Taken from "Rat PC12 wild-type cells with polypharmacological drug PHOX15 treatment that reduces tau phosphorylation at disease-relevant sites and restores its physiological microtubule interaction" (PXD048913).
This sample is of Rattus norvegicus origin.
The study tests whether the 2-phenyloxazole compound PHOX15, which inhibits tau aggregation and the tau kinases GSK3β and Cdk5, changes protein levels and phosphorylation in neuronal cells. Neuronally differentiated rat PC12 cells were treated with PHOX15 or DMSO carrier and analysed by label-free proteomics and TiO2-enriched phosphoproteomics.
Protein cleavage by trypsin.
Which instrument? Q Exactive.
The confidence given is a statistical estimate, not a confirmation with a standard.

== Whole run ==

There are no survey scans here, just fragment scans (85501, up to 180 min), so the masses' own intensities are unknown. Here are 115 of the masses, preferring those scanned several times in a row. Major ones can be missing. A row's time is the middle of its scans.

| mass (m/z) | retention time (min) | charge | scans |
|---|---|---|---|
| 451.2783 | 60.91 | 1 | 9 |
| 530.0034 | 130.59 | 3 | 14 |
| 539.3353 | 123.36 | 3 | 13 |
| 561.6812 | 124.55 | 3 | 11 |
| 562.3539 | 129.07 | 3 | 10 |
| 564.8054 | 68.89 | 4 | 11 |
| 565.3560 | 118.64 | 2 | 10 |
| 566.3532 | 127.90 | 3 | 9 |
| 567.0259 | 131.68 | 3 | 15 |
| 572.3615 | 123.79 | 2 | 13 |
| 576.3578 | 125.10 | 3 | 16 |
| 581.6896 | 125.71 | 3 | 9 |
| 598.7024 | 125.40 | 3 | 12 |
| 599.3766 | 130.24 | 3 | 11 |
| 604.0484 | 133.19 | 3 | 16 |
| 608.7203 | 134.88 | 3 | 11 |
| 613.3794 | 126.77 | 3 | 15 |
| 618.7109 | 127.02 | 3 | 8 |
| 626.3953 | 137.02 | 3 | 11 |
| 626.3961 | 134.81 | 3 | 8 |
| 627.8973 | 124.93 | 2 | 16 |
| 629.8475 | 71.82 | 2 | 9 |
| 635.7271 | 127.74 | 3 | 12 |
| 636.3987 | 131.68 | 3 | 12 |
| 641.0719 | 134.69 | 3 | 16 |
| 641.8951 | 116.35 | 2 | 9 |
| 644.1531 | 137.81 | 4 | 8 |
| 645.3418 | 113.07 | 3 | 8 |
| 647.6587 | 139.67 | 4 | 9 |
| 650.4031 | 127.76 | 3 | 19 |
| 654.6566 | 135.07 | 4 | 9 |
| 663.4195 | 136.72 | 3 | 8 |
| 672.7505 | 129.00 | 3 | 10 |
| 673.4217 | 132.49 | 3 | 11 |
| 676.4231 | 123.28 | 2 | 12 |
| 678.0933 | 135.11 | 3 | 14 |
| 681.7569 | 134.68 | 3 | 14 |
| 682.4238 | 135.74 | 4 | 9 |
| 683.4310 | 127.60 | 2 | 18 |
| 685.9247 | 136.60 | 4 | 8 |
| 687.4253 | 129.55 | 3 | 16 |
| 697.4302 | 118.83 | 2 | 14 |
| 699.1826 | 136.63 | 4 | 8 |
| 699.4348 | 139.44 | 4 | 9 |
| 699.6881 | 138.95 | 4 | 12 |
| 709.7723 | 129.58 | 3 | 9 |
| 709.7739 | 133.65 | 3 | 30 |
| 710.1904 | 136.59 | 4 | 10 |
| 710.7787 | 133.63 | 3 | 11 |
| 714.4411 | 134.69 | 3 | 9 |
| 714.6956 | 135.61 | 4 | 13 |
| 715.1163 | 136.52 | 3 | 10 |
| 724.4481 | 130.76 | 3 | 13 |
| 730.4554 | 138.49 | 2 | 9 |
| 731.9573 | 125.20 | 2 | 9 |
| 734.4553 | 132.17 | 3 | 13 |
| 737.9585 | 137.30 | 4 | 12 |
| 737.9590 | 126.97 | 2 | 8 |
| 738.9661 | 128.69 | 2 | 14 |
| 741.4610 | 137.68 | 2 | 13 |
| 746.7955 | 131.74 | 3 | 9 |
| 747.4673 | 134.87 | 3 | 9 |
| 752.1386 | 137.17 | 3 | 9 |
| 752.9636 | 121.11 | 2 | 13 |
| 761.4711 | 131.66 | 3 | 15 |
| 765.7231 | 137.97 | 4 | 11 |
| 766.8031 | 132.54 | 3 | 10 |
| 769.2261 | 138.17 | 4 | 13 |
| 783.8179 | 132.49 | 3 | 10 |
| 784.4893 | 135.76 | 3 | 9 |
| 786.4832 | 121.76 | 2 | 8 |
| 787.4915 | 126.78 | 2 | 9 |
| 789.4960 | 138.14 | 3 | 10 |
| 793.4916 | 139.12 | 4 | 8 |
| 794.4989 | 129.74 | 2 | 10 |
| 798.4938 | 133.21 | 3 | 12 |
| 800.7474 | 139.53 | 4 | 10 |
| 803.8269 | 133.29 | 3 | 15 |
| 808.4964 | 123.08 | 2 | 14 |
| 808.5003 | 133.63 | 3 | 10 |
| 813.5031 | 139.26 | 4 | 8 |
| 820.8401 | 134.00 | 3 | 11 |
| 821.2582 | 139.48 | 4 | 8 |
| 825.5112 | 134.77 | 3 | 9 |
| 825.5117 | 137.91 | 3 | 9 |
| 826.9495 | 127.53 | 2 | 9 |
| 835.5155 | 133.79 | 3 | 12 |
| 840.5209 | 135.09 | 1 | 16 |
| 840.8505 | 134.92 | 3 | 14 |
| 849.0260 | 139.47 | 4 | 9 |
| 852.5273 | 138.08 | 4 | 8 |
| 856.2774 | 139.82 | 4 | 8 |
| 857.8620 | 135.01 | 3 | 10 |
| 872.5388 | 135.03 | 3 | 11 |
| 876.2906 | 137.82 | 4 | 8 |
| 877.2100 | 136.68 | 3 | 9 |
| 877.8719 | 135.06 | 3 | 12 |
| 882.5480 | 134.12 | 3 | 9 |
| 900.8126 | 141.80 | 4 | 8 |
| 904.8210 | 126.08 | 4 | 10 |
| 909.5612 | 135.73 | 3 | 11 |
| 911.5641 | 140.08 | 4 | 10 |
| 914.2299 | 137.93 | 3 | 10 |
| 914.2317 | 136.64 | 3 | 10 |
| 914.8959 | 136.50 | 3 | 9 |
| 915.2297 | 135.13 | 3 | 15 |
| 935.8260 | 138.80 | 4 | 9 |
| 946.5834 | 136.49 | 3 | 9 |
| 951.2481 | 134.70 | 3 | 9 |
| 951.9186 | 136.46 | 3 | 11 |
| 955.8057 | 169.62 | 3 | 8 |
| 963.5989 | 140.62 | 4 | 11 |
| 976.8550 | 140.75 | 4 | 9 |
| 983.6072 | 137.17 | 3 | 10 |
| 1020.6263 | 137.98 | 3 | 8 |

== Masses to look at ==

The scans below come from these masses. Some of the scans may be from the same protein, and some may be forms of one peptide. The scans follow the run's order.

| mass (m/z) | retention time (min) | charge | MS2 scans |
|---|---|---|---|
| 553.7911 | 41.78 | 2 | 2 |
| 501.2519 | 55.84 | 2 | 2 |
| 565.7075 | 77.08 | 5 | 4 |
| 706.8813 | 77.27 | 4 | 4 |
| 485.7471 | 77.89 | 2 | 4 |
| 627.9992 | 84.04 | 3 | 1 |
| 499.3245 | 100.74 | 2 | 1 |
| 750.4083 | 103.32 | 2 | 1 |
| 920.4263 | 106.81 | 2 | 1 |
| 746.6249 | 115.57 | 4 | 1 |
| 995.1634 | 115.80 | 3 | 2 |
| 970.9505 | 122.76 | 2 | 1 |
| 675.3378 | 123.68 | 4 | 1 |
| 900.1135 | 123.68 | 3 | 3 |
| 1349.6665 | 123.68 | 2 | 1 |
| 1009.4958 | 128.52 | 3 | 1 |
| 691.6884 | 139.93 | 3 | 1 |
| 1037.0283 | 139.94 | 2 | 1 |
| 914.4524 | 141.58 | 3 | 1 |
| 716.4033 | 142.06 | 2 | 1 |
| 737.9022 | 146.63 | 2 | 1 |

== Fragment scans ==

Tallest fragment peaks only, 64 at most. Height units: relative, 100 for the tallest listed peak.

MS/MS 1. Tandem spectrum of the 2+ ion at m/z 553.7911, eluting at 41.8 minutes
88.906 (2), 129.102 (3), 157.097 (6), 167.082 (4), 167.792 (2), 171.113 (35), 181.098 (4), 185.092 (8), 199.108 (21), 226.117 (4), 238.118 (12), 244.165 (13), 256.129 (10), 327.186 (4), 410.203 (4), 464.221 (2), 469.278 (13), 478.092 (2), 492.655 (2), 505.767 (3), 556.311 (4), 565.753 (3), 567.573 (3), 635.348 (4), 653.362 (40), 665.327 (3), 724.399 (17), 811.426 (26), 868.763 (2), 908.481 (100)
Shortlist:
- PTPSAPSPQPK [highly likely, 90%]
Explained peaks:
244.165: y2
469.278: y4
556.311: y5
653.362: y6
327.186: y6++
724.399: y7
811.426: y8
908.481: y9
199.108: b2
129.102: y1-H2O
635.348: y6-H2O
181.098: b2-H2O
171.113: a2
157.097: internal-PS-CO
167.082: internal-PS-H2O
185.092: internal-PS
226.117: internal-PQ
238.118: internal-PSA-H2O
256.129: internal-PSA
410.203: internal-PSPQ

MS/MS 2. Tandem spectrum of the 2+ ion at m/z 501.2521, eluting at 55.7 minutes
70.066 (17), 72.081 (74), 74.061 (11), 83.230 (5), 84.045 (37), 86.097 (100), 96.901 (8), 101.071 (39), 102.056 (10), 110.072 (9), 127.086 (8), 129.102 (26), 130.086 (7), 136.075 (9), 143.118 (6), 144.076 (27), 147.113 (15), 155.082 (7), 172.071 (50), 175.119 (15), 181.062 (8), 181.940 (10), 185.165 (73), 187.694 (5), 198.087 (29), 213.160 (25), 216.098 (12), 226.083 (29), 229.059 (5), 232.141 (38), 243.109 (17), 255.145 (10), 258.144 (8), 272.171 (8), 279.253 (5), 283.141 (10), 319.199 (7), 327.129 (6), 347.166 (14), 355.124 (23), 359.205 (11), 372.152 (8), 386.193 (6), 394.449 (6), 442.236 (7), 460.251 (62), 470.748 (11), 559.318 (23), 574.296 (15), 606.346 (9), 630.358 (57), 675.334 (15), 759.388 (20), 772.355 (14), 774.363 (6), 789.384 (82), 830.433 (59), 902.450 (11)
Shortlist:
- [Carbamyl]-QAEAVTSPR [highly likely, 85%]
Explained peaks:
175.119: y1
272.171: y2
359.205: y3
460.251: y4
559.318: y5
630.358: y6
759.388: y7
830.433: y8
172.071: b1
243.109: b2
372.152: b3
255.145: y2-NH3
442.236: y4-H2O
226.083: b2-NH3
355.124: b3-NH3
144.076: a1
70.066: imm(P)
72.081: imm(V)
74.061: imm(T)
84.045: imm(E-H2O)
101.071: imm(Q)
102.056: imm(E)

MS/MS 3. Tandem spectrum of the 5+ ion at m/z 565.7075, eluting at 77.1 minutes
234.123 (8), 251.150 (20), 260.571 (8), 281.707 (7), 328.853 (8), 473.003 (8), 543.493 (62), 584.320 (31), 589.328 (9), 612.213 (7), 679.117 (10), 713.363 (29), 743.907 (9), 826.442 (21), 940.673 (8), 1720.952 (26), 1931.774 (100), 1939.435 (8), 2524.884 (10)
Shortlist:
- IHHLETRPAQRPLAGSPHLEYFVR [about even, 60%]
Explained peaks:
584.320: y4
713.363: y5
826.442: y6
251.150: b2
328.853: b8+++

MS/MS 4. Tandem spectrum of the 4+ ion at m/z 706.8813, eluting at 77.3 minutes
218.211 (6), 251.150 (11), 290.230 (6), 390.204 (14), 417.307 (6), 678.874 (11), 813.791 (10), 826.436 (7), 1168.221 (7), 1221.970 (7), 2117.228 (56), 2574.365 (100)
Shortlist:
- IHHLETRPAQRPLAGSPHLEYFVR [about even, 60%]
Explained peaks:
826.436: y6
2574.365: y22
251.150: b2

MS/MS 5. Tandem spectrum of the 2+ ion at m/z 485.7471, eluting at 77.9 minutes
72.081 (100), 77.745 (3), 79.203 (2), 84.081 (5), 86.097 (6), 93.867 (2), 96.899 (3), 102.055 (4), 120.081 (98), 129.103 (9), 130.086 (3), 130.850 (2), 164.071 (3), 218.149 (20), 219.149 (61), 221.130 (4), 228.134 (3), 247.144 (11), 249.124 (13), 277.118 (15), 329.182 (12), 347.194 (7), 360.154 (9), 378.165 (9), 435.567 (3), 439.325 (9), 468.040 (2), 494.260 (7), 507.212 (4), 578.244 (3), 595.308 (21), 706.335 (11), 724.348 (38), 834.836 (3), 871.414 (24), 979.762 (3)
Shortlist:
- VFETFEAK [almost certain, 99%]
Explained peaks:
218.149: y2
347.194: y3
494.260: y4
595.308: y5
724.348: y6
871.414: y7
247.144: b2
129.103: y1-H2O
130.086: y1-NH3
329.182: y3-H2O
706.335: y6-H2O
219.149: a2
221.130: internal-TF-CO
249.124: internal-TF
277.118: internal-FE
360.154: internal-FET-H2O
378.165: internal-FET
72.081: imm(V)
84.081: imm(K-NH3)
102.055: imm(E)
120.081: imm(F)

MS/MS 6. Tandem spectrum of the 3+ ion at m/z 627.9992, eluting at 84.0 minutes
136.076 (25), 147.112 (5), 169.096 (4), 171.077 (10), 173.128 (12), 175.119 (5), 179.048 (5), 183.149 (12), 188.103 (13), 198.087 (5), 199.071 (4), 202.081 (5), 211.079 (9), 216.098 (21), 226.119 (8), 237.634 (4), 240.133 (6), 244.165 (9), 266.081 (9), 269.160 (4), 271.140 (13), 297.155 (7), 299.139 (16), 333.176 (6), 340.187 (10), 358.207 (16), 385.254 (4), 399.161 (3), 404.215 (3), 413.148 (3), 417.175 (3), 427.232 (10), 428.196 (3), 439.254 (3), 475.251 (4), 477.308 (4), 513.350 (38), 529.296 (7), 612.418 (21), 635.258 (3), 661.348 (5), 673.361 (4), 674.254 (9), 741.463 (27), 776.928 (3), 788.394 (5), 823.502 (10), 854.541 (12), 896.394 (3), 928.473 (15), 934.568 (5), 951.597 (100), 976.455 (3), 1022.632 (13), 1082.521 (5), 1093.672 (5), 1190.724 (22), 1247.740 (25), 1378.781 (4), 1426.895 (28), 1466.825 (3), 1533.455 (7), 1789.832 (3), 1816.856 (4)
Shortlist:
- NTNSSMGPAAPLEVPLRK [almost certain, 99%]
Explained peaks:
147.112: y1
513.350: y4
612.418: y5
741.463: y6
854.541: y7
951.597: y8
1022.632: y9
1093.672: y10
1190.724: y11
1247.740: y12
1378.781: y13
776.928: y15++
216.098: b2
417.175: b4
934.568: y8-NH3
198.087: b2-H2O
199.071: b2-NH3
399.161: b4-H2O
674.254: b7-H2O
188.103: a2
169.096: internal-PA
202.081: internal-NS
226.119: internal-GPA
240.133: internal-PAA
297.155: internal-GPAA
340.187: internal-PLE
439.254: internal-PLEV
Likely co-fragmented peptide: YPYHSFIGEESVAAGEK, 3+, precursor 628.63. Ions: y3 333.176, y4 404.215, y5 475.251, y7 661.348, y10 976.455

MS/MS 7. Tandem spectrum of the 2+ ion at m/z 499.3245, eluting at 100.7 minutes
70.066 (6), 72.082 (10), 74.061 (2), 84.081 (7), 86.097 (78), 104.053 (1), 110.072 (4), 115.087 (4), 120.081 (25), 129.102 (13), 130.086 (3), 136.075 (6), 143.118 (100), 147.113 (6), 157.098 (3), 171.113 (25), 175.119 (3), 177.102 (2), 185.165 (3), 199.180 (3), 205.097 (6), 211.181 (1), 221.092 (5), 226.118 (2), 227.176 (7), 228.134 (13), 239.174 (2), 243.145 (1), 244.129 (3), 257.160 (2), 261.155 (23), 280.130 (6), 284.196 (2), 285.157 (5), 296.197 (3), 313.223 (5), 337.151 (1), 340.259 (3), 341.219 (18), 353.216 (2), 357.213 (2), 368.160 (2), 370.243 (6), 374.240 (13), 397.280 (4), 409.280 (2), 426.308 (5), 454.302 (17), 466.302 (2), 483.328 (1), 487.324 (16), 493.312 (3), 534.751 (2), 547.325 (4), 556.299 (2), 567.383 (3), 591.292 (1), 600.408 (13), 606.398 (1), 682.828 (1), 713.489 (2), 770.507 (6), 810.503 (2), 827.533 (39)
Shortlist:
- GLGGLILINK [almost certain, 99%]
Explained peaks:
147.113: y1
261.155: y2
374.240: y3
487.324: y4
600.408: y5
713.489: y6
770.507: y7
827.533: y8
171.113: b2
228.134: b3
285.157: b4
129.102: y1-H2O
130.086: y1-NH3
243.145: y2-H2O
244.129: y2-NH3
357.213: y3-NH3
810.503: y8-NH3
493.312: b6-H2O
606.398: b7-H2O
143.118: a2
257.160: a4
199.180: internal-LI-CO
227.176: internal-LI
284.196: internal-GLI
340.259: internal-LIL
341.219: internal-LIN
397.280: internal-GLIL
454.302: internal-ILIN
84.081: imm(K-NH3)
86.097: imm(L/I)

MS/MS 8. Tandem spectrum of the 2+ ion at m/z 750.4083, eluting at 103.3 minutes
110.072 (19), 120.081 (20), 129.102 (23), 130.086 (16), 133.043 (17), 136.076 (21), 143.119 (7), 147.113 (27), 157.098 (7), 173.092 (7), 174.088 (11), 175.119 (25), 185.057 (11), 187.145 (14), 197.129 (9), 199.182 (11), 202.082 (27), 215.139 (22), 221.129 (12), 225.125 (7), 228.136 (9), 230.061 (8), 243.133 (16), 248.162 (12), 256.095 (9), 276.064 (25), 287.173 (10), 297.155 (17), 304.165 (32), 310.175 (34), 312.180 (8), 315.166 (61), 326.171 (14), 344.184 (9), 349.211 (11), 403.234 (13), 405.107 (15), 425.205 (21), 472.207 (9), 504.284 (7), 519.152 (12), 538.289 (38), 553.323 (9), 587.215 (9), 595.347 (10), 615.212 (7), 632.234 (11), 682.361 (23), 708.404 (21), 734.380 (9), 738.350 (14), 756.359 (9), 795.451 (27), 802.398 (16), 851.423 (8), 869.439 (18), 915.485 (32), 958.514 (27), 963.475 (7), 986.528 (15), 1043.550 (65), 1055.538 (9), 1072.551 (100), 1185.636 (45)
Shortlist:
- NSLINYLEQIHR [highly likely, 90%]
Explained peaks:
175.119: y1
312.180: y2
553.323: y4
682.361: y5
795.451: y6
958.514: y7
1072.551: y8
1185.636: y9
202.082: b2
315.166: b3
1055.538: y8-NH3
185.057: b2-NH3
297.155: b3-H2O
174.088: a2
287.173: a3
504.284: internal-LINY
110.072: imm(H)
136.076: imm(Y)

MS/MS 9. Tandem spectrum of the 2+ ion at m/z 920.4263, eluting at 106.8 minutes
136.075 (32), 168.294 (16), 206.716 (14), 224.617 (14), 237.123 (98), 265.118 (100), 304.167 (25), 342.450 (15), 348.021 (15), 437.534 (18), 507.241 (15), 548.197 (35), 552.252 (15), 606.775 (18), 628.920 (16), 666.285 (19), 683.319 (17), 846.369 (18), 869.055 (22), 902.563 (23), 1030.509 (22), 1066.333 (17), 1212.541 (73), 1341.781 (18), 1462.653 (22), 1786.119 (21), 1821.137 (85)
Shortlist:
- TYLESSEALYNQYMK [highly likely, 90%]
Explained peaks:
683.319: y5
846.369: y6
1030.509: y8
1462.653: y12
265.118: b2
507.241: b4
552.252: y4-NH3
666.285: y5-NH3
237.123: a2
136.075: imm(Y)

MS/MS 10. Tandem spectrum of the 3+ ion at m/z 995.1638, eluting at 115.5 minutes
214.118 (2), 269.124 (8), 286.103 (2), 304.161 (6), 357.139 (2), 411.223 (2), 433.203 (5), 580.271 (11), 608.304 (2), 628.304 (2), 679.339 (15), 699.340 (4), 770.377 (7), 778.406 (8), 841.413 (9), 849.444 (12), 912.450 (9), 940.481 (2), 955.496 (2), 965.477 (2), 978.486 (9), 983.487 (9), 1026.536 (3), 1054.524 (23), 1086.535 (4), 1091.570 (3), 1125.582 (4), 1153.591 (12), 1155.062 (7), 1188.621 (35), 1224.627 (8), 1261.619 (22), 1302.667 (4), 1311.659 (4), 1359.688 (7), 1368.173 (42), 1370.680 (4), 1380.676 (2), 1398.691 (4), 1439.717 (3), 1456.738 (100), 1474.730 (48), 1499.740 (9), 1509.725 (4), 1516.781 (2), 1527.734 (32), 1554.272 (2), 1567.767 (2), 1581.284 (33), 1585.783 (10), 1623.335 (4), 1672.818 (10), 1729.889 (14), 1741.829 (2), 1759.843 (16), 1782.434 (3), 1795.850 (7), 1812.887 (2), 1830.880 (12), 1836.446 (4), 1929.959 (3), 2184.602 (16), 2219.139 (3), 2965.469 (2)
Shortlist:
- EREAAAAAAAAAVASSEPGNPLEAVVFEER [almost certain, 99%]
Explained peaks:
304.161: y2
433.203: y3
580.271: y4
679.339: y5
778.406: y6
849.444: y7
978.486: y8
1091.570: y9
1188.621: y10
1302.667: y11
1359.688: y12
1456.738: y13
1585.783: y14
1672.818: y15
1759.843: y16
1830.880: y17
1929.959: y18
965.477: y18++
628.304: b6
699.340: b7
770.377: b8
841.413: b9
912.450: b10
983.487: b11
1054.524: b12
1153.591: b13
1224.627: b14
1311.659: b15
1398.691: b16
1527.734: b17
1795.850: b20
1439.717: y13-NH3
1567.767: y14-H2O
1741.829: y16-H2O
269.124: b2-NH3
1380.676: b16-H2O
1509.725: b17-H2O
955.496: a11
1026.536: a12
1499.740: a17
214.118: internal-AAA
411.223: internal-PLEA
608.304: internal-PGNPLE

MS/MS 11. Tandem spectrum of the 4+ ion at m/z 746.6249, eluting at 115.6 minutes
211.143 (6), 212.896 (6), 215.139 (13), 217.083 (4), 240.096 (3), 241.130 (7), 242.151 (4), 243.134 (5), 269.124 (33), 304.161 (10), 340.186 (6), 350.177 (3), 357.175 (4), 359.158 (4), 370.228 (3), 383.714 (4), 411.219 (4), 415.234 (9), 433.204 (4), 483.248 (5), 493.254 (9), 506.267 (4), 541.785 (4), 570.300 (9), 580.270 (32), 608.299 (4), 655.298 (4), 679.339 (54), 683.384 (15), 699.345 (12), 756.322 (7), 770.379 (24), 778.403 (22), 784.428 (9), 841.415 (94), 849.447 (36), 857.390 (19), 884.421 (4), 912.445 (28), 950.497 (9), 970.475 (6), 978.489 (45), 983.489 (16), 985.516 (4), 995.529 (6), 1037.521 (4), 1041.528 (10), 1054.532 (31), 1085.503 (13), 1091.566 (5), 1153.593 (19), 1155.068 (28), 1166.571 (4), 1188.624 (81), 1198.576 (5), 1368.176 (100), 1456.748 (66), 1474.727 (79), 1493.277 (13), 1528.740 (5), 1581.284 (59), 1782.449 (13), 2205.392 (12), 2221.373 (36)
The same neutral mass as scan 10, at another charge and at about the same time. Recurring here: that scan's y4, y5, y6, y7, y8, y9, y10 and y13.
Shortlist:
- EREAAAAAAAAAVASSEPGNPLEAVVFEER [almost certain, 99%]
Explained peaks:
304.161: y2
433.204: y3
580.270: y4
679.339: y5
778.403: y6
849.447: y7
978.489: y8
1091.566: y9
1188.624: y10
1456.748: y13
699.345: b7
350.177: b7++
770.379: b8
841.415: b9
912.445: b10
983.489: b11
1054.532: b12
1153.593: b13
269.124: b2-NH3
483.248: b11-H2O++
211.143: internal-PL
215.139: internal-LE-CO
217.083: internal-SE
242.151: internal-AAV
243.134: internal-LE
340.186: internal-PLE
608.299: internal-PGNPLE

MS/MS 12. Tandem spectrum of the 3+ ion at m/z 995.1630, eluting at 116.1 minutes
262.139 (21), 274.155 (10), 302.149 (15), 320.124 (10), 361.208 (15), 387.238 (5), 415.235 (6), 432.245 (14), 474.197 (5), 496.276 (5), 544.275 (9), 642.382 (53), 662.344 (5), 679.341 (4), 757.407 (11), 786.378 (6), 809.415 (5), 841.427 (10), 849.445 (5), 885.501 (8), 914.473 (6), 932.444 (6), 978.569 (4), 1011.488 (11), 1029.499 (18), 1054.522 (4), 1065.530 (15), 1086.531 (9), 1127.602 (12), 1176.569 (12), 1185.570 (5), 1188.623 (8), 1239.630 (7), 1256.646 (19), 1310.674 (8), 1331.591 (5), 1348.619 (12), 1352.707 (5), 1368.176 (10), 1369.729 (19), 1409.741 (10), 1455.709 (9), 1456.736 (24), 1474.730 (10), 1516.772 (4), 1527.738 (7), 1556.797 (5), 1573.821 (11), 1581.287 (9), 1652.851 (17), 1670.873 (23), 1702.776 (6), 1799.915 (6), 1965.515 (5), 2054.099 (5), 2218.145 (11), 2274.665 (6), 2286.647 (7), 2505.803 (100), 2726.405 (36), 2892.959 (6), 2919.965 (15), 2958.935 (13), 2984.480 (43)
The same precursor as scan 10. Recurring here: scan 10's b12, b17, y5, y7, y10 and y13.
Shortlist:
- EREAAAAAAAAAVASSEPGNPLEAVVFEER [about even, 60%]
Explained peaks:
679.341: y5
849.445: y7
1188.623: y10
1456.736: y13
1054.522: b12
1527.738: b17

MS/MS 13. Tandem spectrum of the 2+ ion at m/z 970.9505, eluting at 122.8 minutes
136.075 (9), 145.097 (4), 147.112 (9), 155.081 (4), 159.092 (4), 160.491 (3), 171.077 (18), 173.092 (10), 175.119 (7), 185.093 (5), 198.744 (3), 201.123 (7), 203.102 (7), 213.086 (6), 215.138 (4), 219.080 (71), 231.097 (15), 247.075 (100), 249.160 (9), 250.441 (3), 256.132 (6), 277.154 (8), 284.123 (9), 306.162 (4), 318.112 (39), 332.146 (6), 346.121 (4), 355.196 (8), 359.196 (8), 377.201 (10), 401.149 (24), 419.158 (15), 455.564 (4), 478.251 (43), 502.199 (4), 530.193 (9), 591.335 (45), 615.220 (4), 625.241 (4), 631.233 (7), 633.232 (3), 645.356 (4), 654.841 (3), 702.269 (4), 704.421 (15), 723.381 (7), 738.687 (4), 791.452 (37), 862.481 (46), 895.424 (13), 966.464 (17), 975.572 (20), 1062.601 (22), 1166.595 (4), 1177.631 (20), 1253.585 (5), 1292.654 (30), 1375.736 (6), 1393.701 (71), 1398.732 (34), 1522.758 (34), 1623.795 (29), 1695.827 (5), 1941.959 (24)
Shortlist:
- DMATETDDSLASILTETK [almost certain, 99%]
Explained peaks:
147.112: y1
377.201: y3
478.251: y4
591.335: y5
704.421: y6
791.452: y7
862.481: y8
975.572: y9
1062.601: y10
1177.631: y11
1292.654: y12
1393.701: y13
1522.758: y14
1623.795: y15
247.075: b2
318.112: b3
419.158: b4
359.196: y3-H2O
401.149: b4-H2O
530.193: b5-H2O
631.233: b6-H2O
219.080: a2
145.097: internal-AT-CO
155.081: internal-AT-H2O
173.092: internal-AT
201.123: internal-SL
203.102: internal-TE-CO
213.086: internal-TE-H2O
215.138: internal-LT
231.097: internal-TE
332.146: internal-TET

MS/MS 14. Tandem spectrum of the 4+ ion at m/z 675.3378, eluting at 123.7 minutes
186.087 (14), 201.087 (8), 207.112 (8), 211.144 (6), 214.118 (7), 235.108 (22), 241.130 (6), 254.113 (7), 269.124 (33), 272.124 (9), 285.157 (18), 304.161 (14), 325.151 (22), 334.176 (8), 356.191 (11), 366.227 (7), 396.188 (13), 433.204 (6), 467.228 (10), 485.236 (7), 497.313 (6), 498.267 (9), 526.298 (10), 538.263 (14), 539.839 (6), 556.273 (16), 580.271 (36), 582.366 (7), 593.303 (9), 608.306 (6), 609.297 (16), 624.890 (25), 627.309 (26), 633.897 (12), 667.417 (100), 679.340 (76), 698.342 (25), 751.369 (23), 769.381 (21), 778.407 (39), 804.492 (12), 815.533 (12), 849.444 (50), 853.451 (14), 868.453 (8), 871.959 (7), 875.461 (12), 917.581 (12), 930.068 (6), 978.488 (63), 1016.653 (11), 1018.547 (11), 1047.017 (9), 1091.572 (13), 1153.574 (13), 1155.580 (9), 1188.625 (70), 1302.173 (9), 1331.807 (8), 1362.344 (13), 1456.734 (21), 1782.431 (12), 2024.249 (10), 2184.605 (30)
Relative to scan 10, this peptide measures about 285.15 Da lighter. Recurring here: scan 10's y4, y5, y6, y7, y8, y9, y10 and y13. Shifted by that mass: scan 10's b8 to 485.236 (b6 here), b9 to 556.273 (b7 here), b10 to 627.309 (b8 here), b11 to 698.342 (b9 here), b12 to 769.381 (b10 here).
Shortlist:
- EAAAAAAAAAVASSEPGNPLEAVVFEER [almost certain, 99%]
Explained peaks:
304.161: y2
433.204: y3
580.271: y4
679.340: y5
778.407: y6
849.444: y7
978.488: y8
1091.572: y9
1188.625: y10
1456.734: y13
201.087: b2
272.124: b3
485.236: b6
556.273: b7
627.309: b8
698.342: b9
769.381: b10
868.453: b11
254.113: b3-H2O
325.151: b4-H2O
396.188: b5-H2O
467.228: b6-H2O
538.263: b7-H2O
609.297: b8-H2O
751.369: b10-H2O
211.144: internal-PL
214.118: internal-AAA
269.124: internal-PGN
285.157: internal-AAAA
608.306: internal-PGNPLE

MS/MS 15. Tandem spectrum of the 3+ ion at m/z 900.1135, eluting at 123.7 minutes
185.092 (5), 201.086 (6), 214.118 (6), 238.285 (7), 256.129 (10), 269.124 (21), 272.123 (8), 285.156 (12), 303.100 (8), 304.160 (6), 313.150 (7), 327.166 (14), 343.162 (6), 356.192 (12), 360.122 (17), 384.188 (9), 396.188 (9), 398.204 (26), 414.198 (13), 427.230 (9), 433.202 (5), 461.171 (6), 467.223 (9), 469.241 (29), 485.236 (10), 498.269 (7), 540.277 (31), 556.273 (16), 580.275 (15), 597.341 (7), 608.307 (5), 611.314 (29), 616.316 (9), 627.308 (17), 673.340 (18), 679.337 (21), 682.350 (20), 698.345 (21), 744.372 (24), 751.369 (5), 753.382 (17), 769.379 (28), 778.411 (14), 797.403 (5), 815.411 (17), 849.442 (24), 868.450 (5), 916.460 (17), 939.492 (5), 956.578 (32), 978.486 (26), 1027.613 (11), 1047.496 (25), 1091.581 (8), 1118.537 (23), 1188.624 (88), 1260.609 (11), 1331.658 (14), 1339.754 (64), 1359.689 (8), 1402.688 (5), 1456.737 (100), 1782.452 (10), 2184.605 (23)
The same neutral mass as scan 14, at another charge and at about the same time. The peaks in common include scan 14's y4, y5, y6, y7, y8, y9, y10 and y13.
Shortlist:
- EAAAAAAAAAVASSEPGNPLEAVVFEER [almost certain, 99%]
Explained peaks:
304.160: y2
433.202: y3
580.275: y4
679.337: y5
778.411: y6
849.442: y7
978.486: y8
1091.581: y9
1188.624: y10
1359.689: y12
1456.737: y13
201.086: b2
272.123: b3
343.162: b4
414.198: b5
485.236: b6
556.273: b7
627.308: b8
698.345: b9
769.379: b10
868.450: b11
939.492: b12
396.188: b5-H2O
467.223: b6-H2O
751.369: b10-H2O
214.118: internal-AAA
269.124: internal-PGN
285.156: internal-AAAA

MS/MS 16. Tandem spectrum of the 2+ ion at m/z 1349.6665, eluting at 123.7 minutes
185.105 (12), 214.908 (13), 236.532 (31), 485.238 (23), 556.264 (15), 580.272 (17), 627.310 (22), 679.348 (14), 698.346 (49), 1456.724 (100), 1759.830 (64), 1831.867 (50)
The same neutral mass as scan 15, in a different charge state and at about the same time. Recurring here: scan 15's b6, b7, b8, b9, y4, y5 and y13.
Shortlist:
- EAAAAAAAAAVASSEPGNPLEAVVFEER [highly likely, 90%]
Explained peaks:
580.272: y4
679.348: y5
1456.724: y13
1759.830: y16
485.238: b6
556.264: b7
627.310: b8
698.346: b9
1831.867: b21-H2O

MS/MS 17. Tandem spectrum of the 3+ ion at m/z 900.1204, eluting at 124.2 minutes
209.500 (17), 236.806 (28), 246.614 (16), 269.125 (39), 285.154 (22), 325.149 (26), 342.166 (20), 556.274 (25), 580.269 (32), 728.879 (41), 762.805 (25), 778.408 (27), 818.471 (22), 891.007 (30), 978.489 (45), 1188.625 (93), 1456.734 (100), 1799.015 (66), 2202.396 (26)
The same neutral mass as scan 14, in a different charge state. Shared peaks include that scan's b7, y4, y6, y8, y10 and y13.
Shortlist:
- EAAAAAAAAAVASSEPGNPLEAVVFEER [about even, 60%]
Explained peaks:
580.269: y4
778.408: y6
978.489: y8
1188.625: y10
1456.734: y13
728.879: y13++
556.274: b7
325.149: b4-H2O
269.125: internal-PGN
285.154: internal-AAAA

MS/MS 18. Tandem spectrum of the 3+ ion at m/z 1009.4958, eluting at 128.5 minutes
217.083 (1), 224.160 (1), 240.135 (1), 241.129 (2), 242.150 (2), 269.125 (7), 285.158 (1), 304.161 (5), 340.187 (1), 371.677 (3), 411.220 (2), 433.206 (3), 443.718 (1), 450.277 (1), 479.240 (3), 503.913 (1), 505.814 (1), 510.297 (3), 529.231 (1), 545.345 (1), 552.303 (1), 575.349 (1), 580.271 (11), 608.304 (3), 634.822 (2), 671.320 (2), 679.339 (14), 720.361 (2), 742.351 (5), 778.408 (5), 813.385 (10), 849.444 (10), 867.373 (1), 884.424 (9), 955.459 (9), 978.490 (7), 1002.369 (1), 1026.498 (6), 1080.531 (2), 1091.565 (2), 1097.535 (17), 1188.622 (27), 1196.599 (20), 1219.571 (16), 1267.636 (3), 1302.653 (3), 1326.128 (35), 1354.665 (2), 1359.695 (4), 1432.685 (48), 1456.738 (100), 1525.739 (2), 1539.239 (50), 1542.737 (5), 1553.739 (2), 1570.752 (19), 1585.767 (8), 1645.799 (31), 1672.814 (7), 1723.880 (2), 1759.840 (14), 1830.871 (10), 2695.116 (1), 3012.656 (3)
Shortlist: none found

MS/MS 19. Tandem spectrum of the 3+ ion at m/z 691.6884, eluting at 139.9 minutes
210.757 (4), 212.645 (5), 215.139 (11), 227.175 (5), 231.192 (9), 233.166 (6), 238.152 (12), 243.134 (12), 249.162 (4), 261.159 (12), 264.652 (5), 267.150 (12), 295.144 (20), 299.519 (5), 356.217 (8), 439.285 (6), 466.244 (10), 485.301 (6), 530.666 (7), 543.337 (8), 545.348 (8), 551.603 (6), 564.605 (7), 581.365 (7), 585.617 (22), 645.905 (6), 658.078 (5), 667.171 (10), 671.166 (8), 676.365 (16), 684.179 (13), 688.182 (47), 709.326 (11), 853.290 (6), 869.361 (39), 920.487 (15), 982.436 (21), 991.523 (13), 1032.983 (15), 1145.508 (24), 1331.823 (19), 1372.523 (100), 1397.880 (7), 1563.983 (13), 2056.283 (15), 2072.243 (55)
Shortlist:
- ELLIFLAQYLC[Carbamidomethyl]NEYQR [highly likely, 90%]
Explained peaks:
466.244: y3
709.326: y5
869.361: y6
982.436: y7
1145.508: y8
243.134: b2
356.217: b3
215.139: a2

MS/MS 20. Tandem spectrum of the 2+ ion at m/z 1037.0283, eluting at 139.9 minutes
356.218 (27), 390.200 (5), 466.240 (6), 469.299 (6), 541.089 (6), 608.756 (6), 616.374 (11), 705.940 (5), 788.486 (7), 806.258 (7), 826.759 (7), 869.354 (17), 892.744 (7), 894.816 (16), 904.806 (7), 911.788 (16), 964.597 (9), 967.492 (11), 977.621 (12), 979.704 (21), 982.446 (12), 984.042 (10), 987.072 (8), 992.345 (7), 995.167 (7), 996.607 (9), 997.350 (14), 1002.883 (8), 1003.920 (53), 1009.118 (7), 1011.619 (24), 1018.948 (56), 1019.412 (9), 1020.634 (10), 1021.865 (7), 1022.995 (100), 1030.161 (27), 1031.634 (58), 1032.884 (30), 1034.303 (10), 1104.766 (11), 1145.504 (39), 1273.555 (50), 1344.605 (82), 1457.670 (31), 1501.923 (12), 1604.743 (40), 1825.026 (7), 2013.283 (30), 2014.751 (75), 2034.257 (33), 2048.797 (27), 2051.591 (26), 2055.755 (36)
Same neutral mass as scan 19, in a different charge state and at about the same time. The peaks in common include that scan's b3, y3, y6, y7 and y8.
Shortlist:
- ELLIFLAQYLC[Carbamidomethyl]NEYQR [almost certain, 99%]
Explained peaks:
466.240: y3
869.354: y6
982.446: y7
1145.504: y8
1273.555: y9
1344.605: y10
1457.670: y11
1604.743: y12
356.218: b3
469.299: b4
616.374: b5

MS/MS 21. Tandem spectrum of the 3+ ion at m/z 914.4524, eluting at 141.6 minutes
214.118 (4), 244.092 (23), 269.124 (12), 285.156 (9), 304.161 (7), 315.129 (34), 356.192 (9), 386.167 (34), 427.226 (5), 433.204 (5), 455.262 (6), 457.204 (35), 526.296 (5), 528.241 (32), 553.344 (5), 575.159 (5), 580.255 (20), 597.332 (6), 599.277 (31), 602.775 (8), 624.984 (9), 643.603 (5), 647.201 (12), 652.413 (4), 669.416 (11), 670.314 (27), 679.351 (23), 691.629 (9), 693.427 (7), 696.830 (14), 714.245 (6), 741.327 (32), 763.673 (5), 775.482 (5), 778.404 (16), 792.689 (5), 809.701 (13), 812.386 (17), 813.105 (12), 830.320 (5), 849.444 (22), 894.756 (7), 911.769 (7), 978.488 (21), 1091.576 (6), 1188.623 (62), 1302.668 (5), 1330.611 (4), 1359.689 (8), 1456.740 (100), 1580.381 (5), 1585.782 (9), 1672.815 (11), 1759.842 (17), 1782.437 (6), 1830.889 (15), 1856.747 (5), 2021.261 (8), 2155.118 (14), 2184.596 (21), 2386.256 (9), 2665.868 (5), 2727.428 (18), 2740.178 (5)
Relative to scan 14, this peptide measures about 43.01 Da heavier. The peaks in common include scan 14's y2, y3, y6, y7, y8, y9, y10 and y13. Moved by the same mass: scan 14's b3 to 315.129, b6 to 528.241, b7 to 599.277, b8 to 670.314, b10 to 812.386.
Shortlist:
- [Carbamyl]-EAAAAAAAAAVASSEPGNPLEAVVFEER [highly likely, 90%]
Explained peaks:
304.161: y2
433.204: y3
778.404: y6
849.444: y7
978.488: y8
1091.576: y9
1188.623: y10
1302.668: y11
1359.689: y12
1456.740: y13
1585.782: y14
1672.815: y15
1759.842: y16
1830.889: y17
244.092: b2
315.129: b3
386.167: b4
457.204: b5
528.241: b6
599.277: b7
670.314: b8
812.386: b10
214.118: internal-AAA
269.124: internal-PGN
285.156: internal-AAAA

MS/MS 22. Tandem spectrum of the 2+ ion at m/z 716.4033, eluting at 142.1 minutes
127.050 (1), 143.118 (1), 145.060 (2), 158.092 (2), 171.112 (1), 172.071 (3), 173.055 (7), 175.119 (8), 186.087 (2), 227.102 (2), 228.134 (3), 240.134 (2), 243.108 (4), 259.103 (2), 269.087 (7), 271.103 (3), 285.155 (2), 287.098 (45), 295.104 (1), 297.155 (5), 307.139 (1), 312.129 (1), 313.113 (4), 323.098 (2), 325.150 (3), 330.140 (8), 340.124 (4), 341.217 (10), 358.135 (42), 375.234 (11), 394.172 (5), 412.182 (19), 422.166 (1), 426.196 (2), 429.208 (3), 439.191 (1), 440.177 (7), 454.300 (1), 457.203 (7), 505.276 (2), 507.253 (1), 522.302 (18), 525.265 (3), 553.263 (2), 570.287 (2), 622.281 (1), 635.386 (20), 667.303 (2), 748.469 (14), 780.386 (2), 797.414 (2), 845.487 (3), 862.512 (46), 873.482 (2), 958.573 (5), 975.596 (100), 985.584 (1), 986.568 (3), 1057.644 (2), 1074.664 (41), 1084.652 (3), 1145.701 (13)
Shortlist:
- DGNAVLNLLFSLR [almost certain, 99%]
Explained peaks:
175.119: y1
375.234: y3
522.302: y4
635.386: y5
748.469: y6
862.512: y7
975.596: y8
1074.664: y9
1145.701: y10
173.055: b2
287.098: b3
358.135: b4
457.203: b5
570.287: b6
797.414: b8
158.092: y1-NH3
505.276: y4-NH3
845.487: y7-NH3
958.573: y8-NH3
1057.644: y9-NH3
269.087: b3-H2O
340.124: b4-H2O
439.191: b5-H2O
440.177: b5-NH3
553.263: b6-NH3
667.303: b7-NH3
780.386: b8-NH3
145.060: a2
259.103: a3
330.140: a4
429.208: a5
143.118: internal-AV-CO
171.112: internal-AV
172.071: internal-GN
186.087: internal-NA
228.134: internal-LN
243.108: internal-GNA
285.155: internal-NAV
341.217: internal-LNL
454.300: internal-LNLL

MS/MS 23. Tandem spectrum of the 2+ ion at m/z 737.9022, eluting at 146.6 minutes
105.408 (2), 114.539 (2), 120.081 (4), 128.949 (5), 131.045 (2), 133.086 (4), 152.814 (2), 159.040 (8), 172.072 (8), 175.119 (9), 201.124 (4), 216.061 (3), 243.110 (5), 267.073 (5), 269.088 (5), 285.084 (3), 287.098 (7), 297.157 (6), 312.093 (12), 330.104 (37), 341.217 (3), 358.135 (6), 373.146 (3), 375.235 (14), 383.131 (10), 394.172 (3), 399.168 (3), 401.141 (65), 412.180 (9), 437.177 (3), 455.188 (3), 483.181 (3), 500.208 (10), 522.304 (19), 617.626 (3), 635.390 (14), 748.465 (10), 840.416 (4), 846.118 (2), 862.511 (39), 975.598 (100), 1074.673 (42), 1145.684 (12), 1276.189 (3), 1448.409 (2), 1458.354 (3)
Relative to scan 22, this peptide measures about 43.00 Da heavier. Recurring here: scan 22's y1, y3, y4, y5, y6, y7, y8 and y9. Moved by the same mass: scan 22's b3 to 330.104, b4 to 401.141, b5 to 500.208, b8 to 840.416.
Shortlist:
- [Carbamyl]-DGNAVLNLLFSLR [more likely than not, 80%]
Explained peaks:
175.119: y1
375.235: y3
522.304: y4
635.390: y5
748.465: y6
862.511: y7
975.598: y8
1074.673: y9
159.040: b1
216.061: b2
330.104: b3
401.141: b4
500.208: b5
840.416: b8
312.093: b3-H2O
383.131: b4-H2O
483.181: b5-NH3
131.045: a1
373.146: a4
172.072: internal-GN
201.124: internal-SL
243.110: internal-GNA
341.217: internal-LNL
120.081: imm(F)

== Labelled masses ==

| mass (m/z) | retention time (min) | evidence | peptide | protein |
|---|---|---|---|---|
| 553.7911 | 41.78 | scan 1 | PTPSAPSPQPK | Th |
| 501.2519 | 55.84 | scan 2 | [Carbamyl]-QAEAVTSPR | Th |
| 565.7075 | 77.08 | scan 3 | IHHLETRPAQRPLAGSPHLEYFVR (uncertain) | Th, if the peptide is right |
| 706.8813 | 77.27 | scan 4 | IHHLETRPAQRPLAGSPHLEYFVR (uncertain) | Th, if the peptide is right |
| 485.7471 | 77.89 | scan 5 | VFETFEAK | Th |
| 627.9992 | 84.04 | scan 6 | NTNSSMGPAAPLEVPLRK | Tdrkh |
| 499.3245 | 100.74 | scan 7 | GLGGLILINK | Asrgl1 |
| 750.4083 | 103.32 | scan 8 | NSLINYLEQIHR | Cpe |
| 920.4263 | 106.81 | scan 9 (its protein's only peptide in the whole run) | TYLESSEALYNQYMK | Kifbp (rests on one peptide) |
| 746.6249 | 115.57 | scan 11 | EREAAAAAAAAAVASSEPGNPLEAVVFEER | Th |
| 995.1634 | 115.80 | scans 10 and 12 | EREAAAAAAAAAVASSEPGNPLEAVVFEER | Th |
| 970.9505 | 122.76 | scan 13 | DMATETDDSLASILTETK | Tdrkh |
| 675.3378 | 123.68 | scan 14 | EAAAAAAAAAVASSEPGNPLEAVVFEER | Th |
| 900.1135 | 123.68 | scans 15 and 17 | EAAAAAAAAAVASSEPGNPLEAVVFEER | Th |
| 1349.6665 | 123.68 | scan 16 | EAAAAAAAAAVASSEPGNPLEAVVFEER | Th |
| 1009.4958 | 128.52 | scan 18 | not assigned | - |
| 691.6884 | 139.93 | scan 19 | ELLIFLAQYLC[Carbamidomethyl]NEYQR | Cpe |
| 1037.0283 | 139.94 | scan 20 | ELLIFLAQYLC[Carbamidomethyl]NEYQR | Cpe |
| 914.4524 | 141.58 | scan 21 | [Carbamyl]-EAAAAAAAAAVASSEPGNPLEAVVFEER | Th |
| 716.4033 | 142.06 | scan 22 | DGNAVLNLLFSLR | Th |
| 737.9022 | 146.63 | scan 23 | [Carbamyl]-DGNAVLNLLFSLR (uncertain) | Th, if the peptide is right |

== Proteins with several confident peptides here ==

- Scans 1, 2, 5, 10, 11, 14, 15, 16, 21 and 22: 6 peptides of Tyrosine 3-monooxygenase (Th, P04177). These scans cover residues 2-12, 25-33, 48-90 and 103-110 of its 498 residues. Scans 3, 4, 12, 17 and 23 may belong here too.
- Scans 6 and 13: 2 peptides of Tudor and KH domain-containing protein (Tdrkh, A6K2Q7). These scans cover residues 239-256 and 511-528 of its 560 residues.
- Scans 8, 19 and 20: 2 peptides of Carboxypeptidase E (Cpe, P15087). These scans cover residues 122-137 and 363-374 of its 476 residues.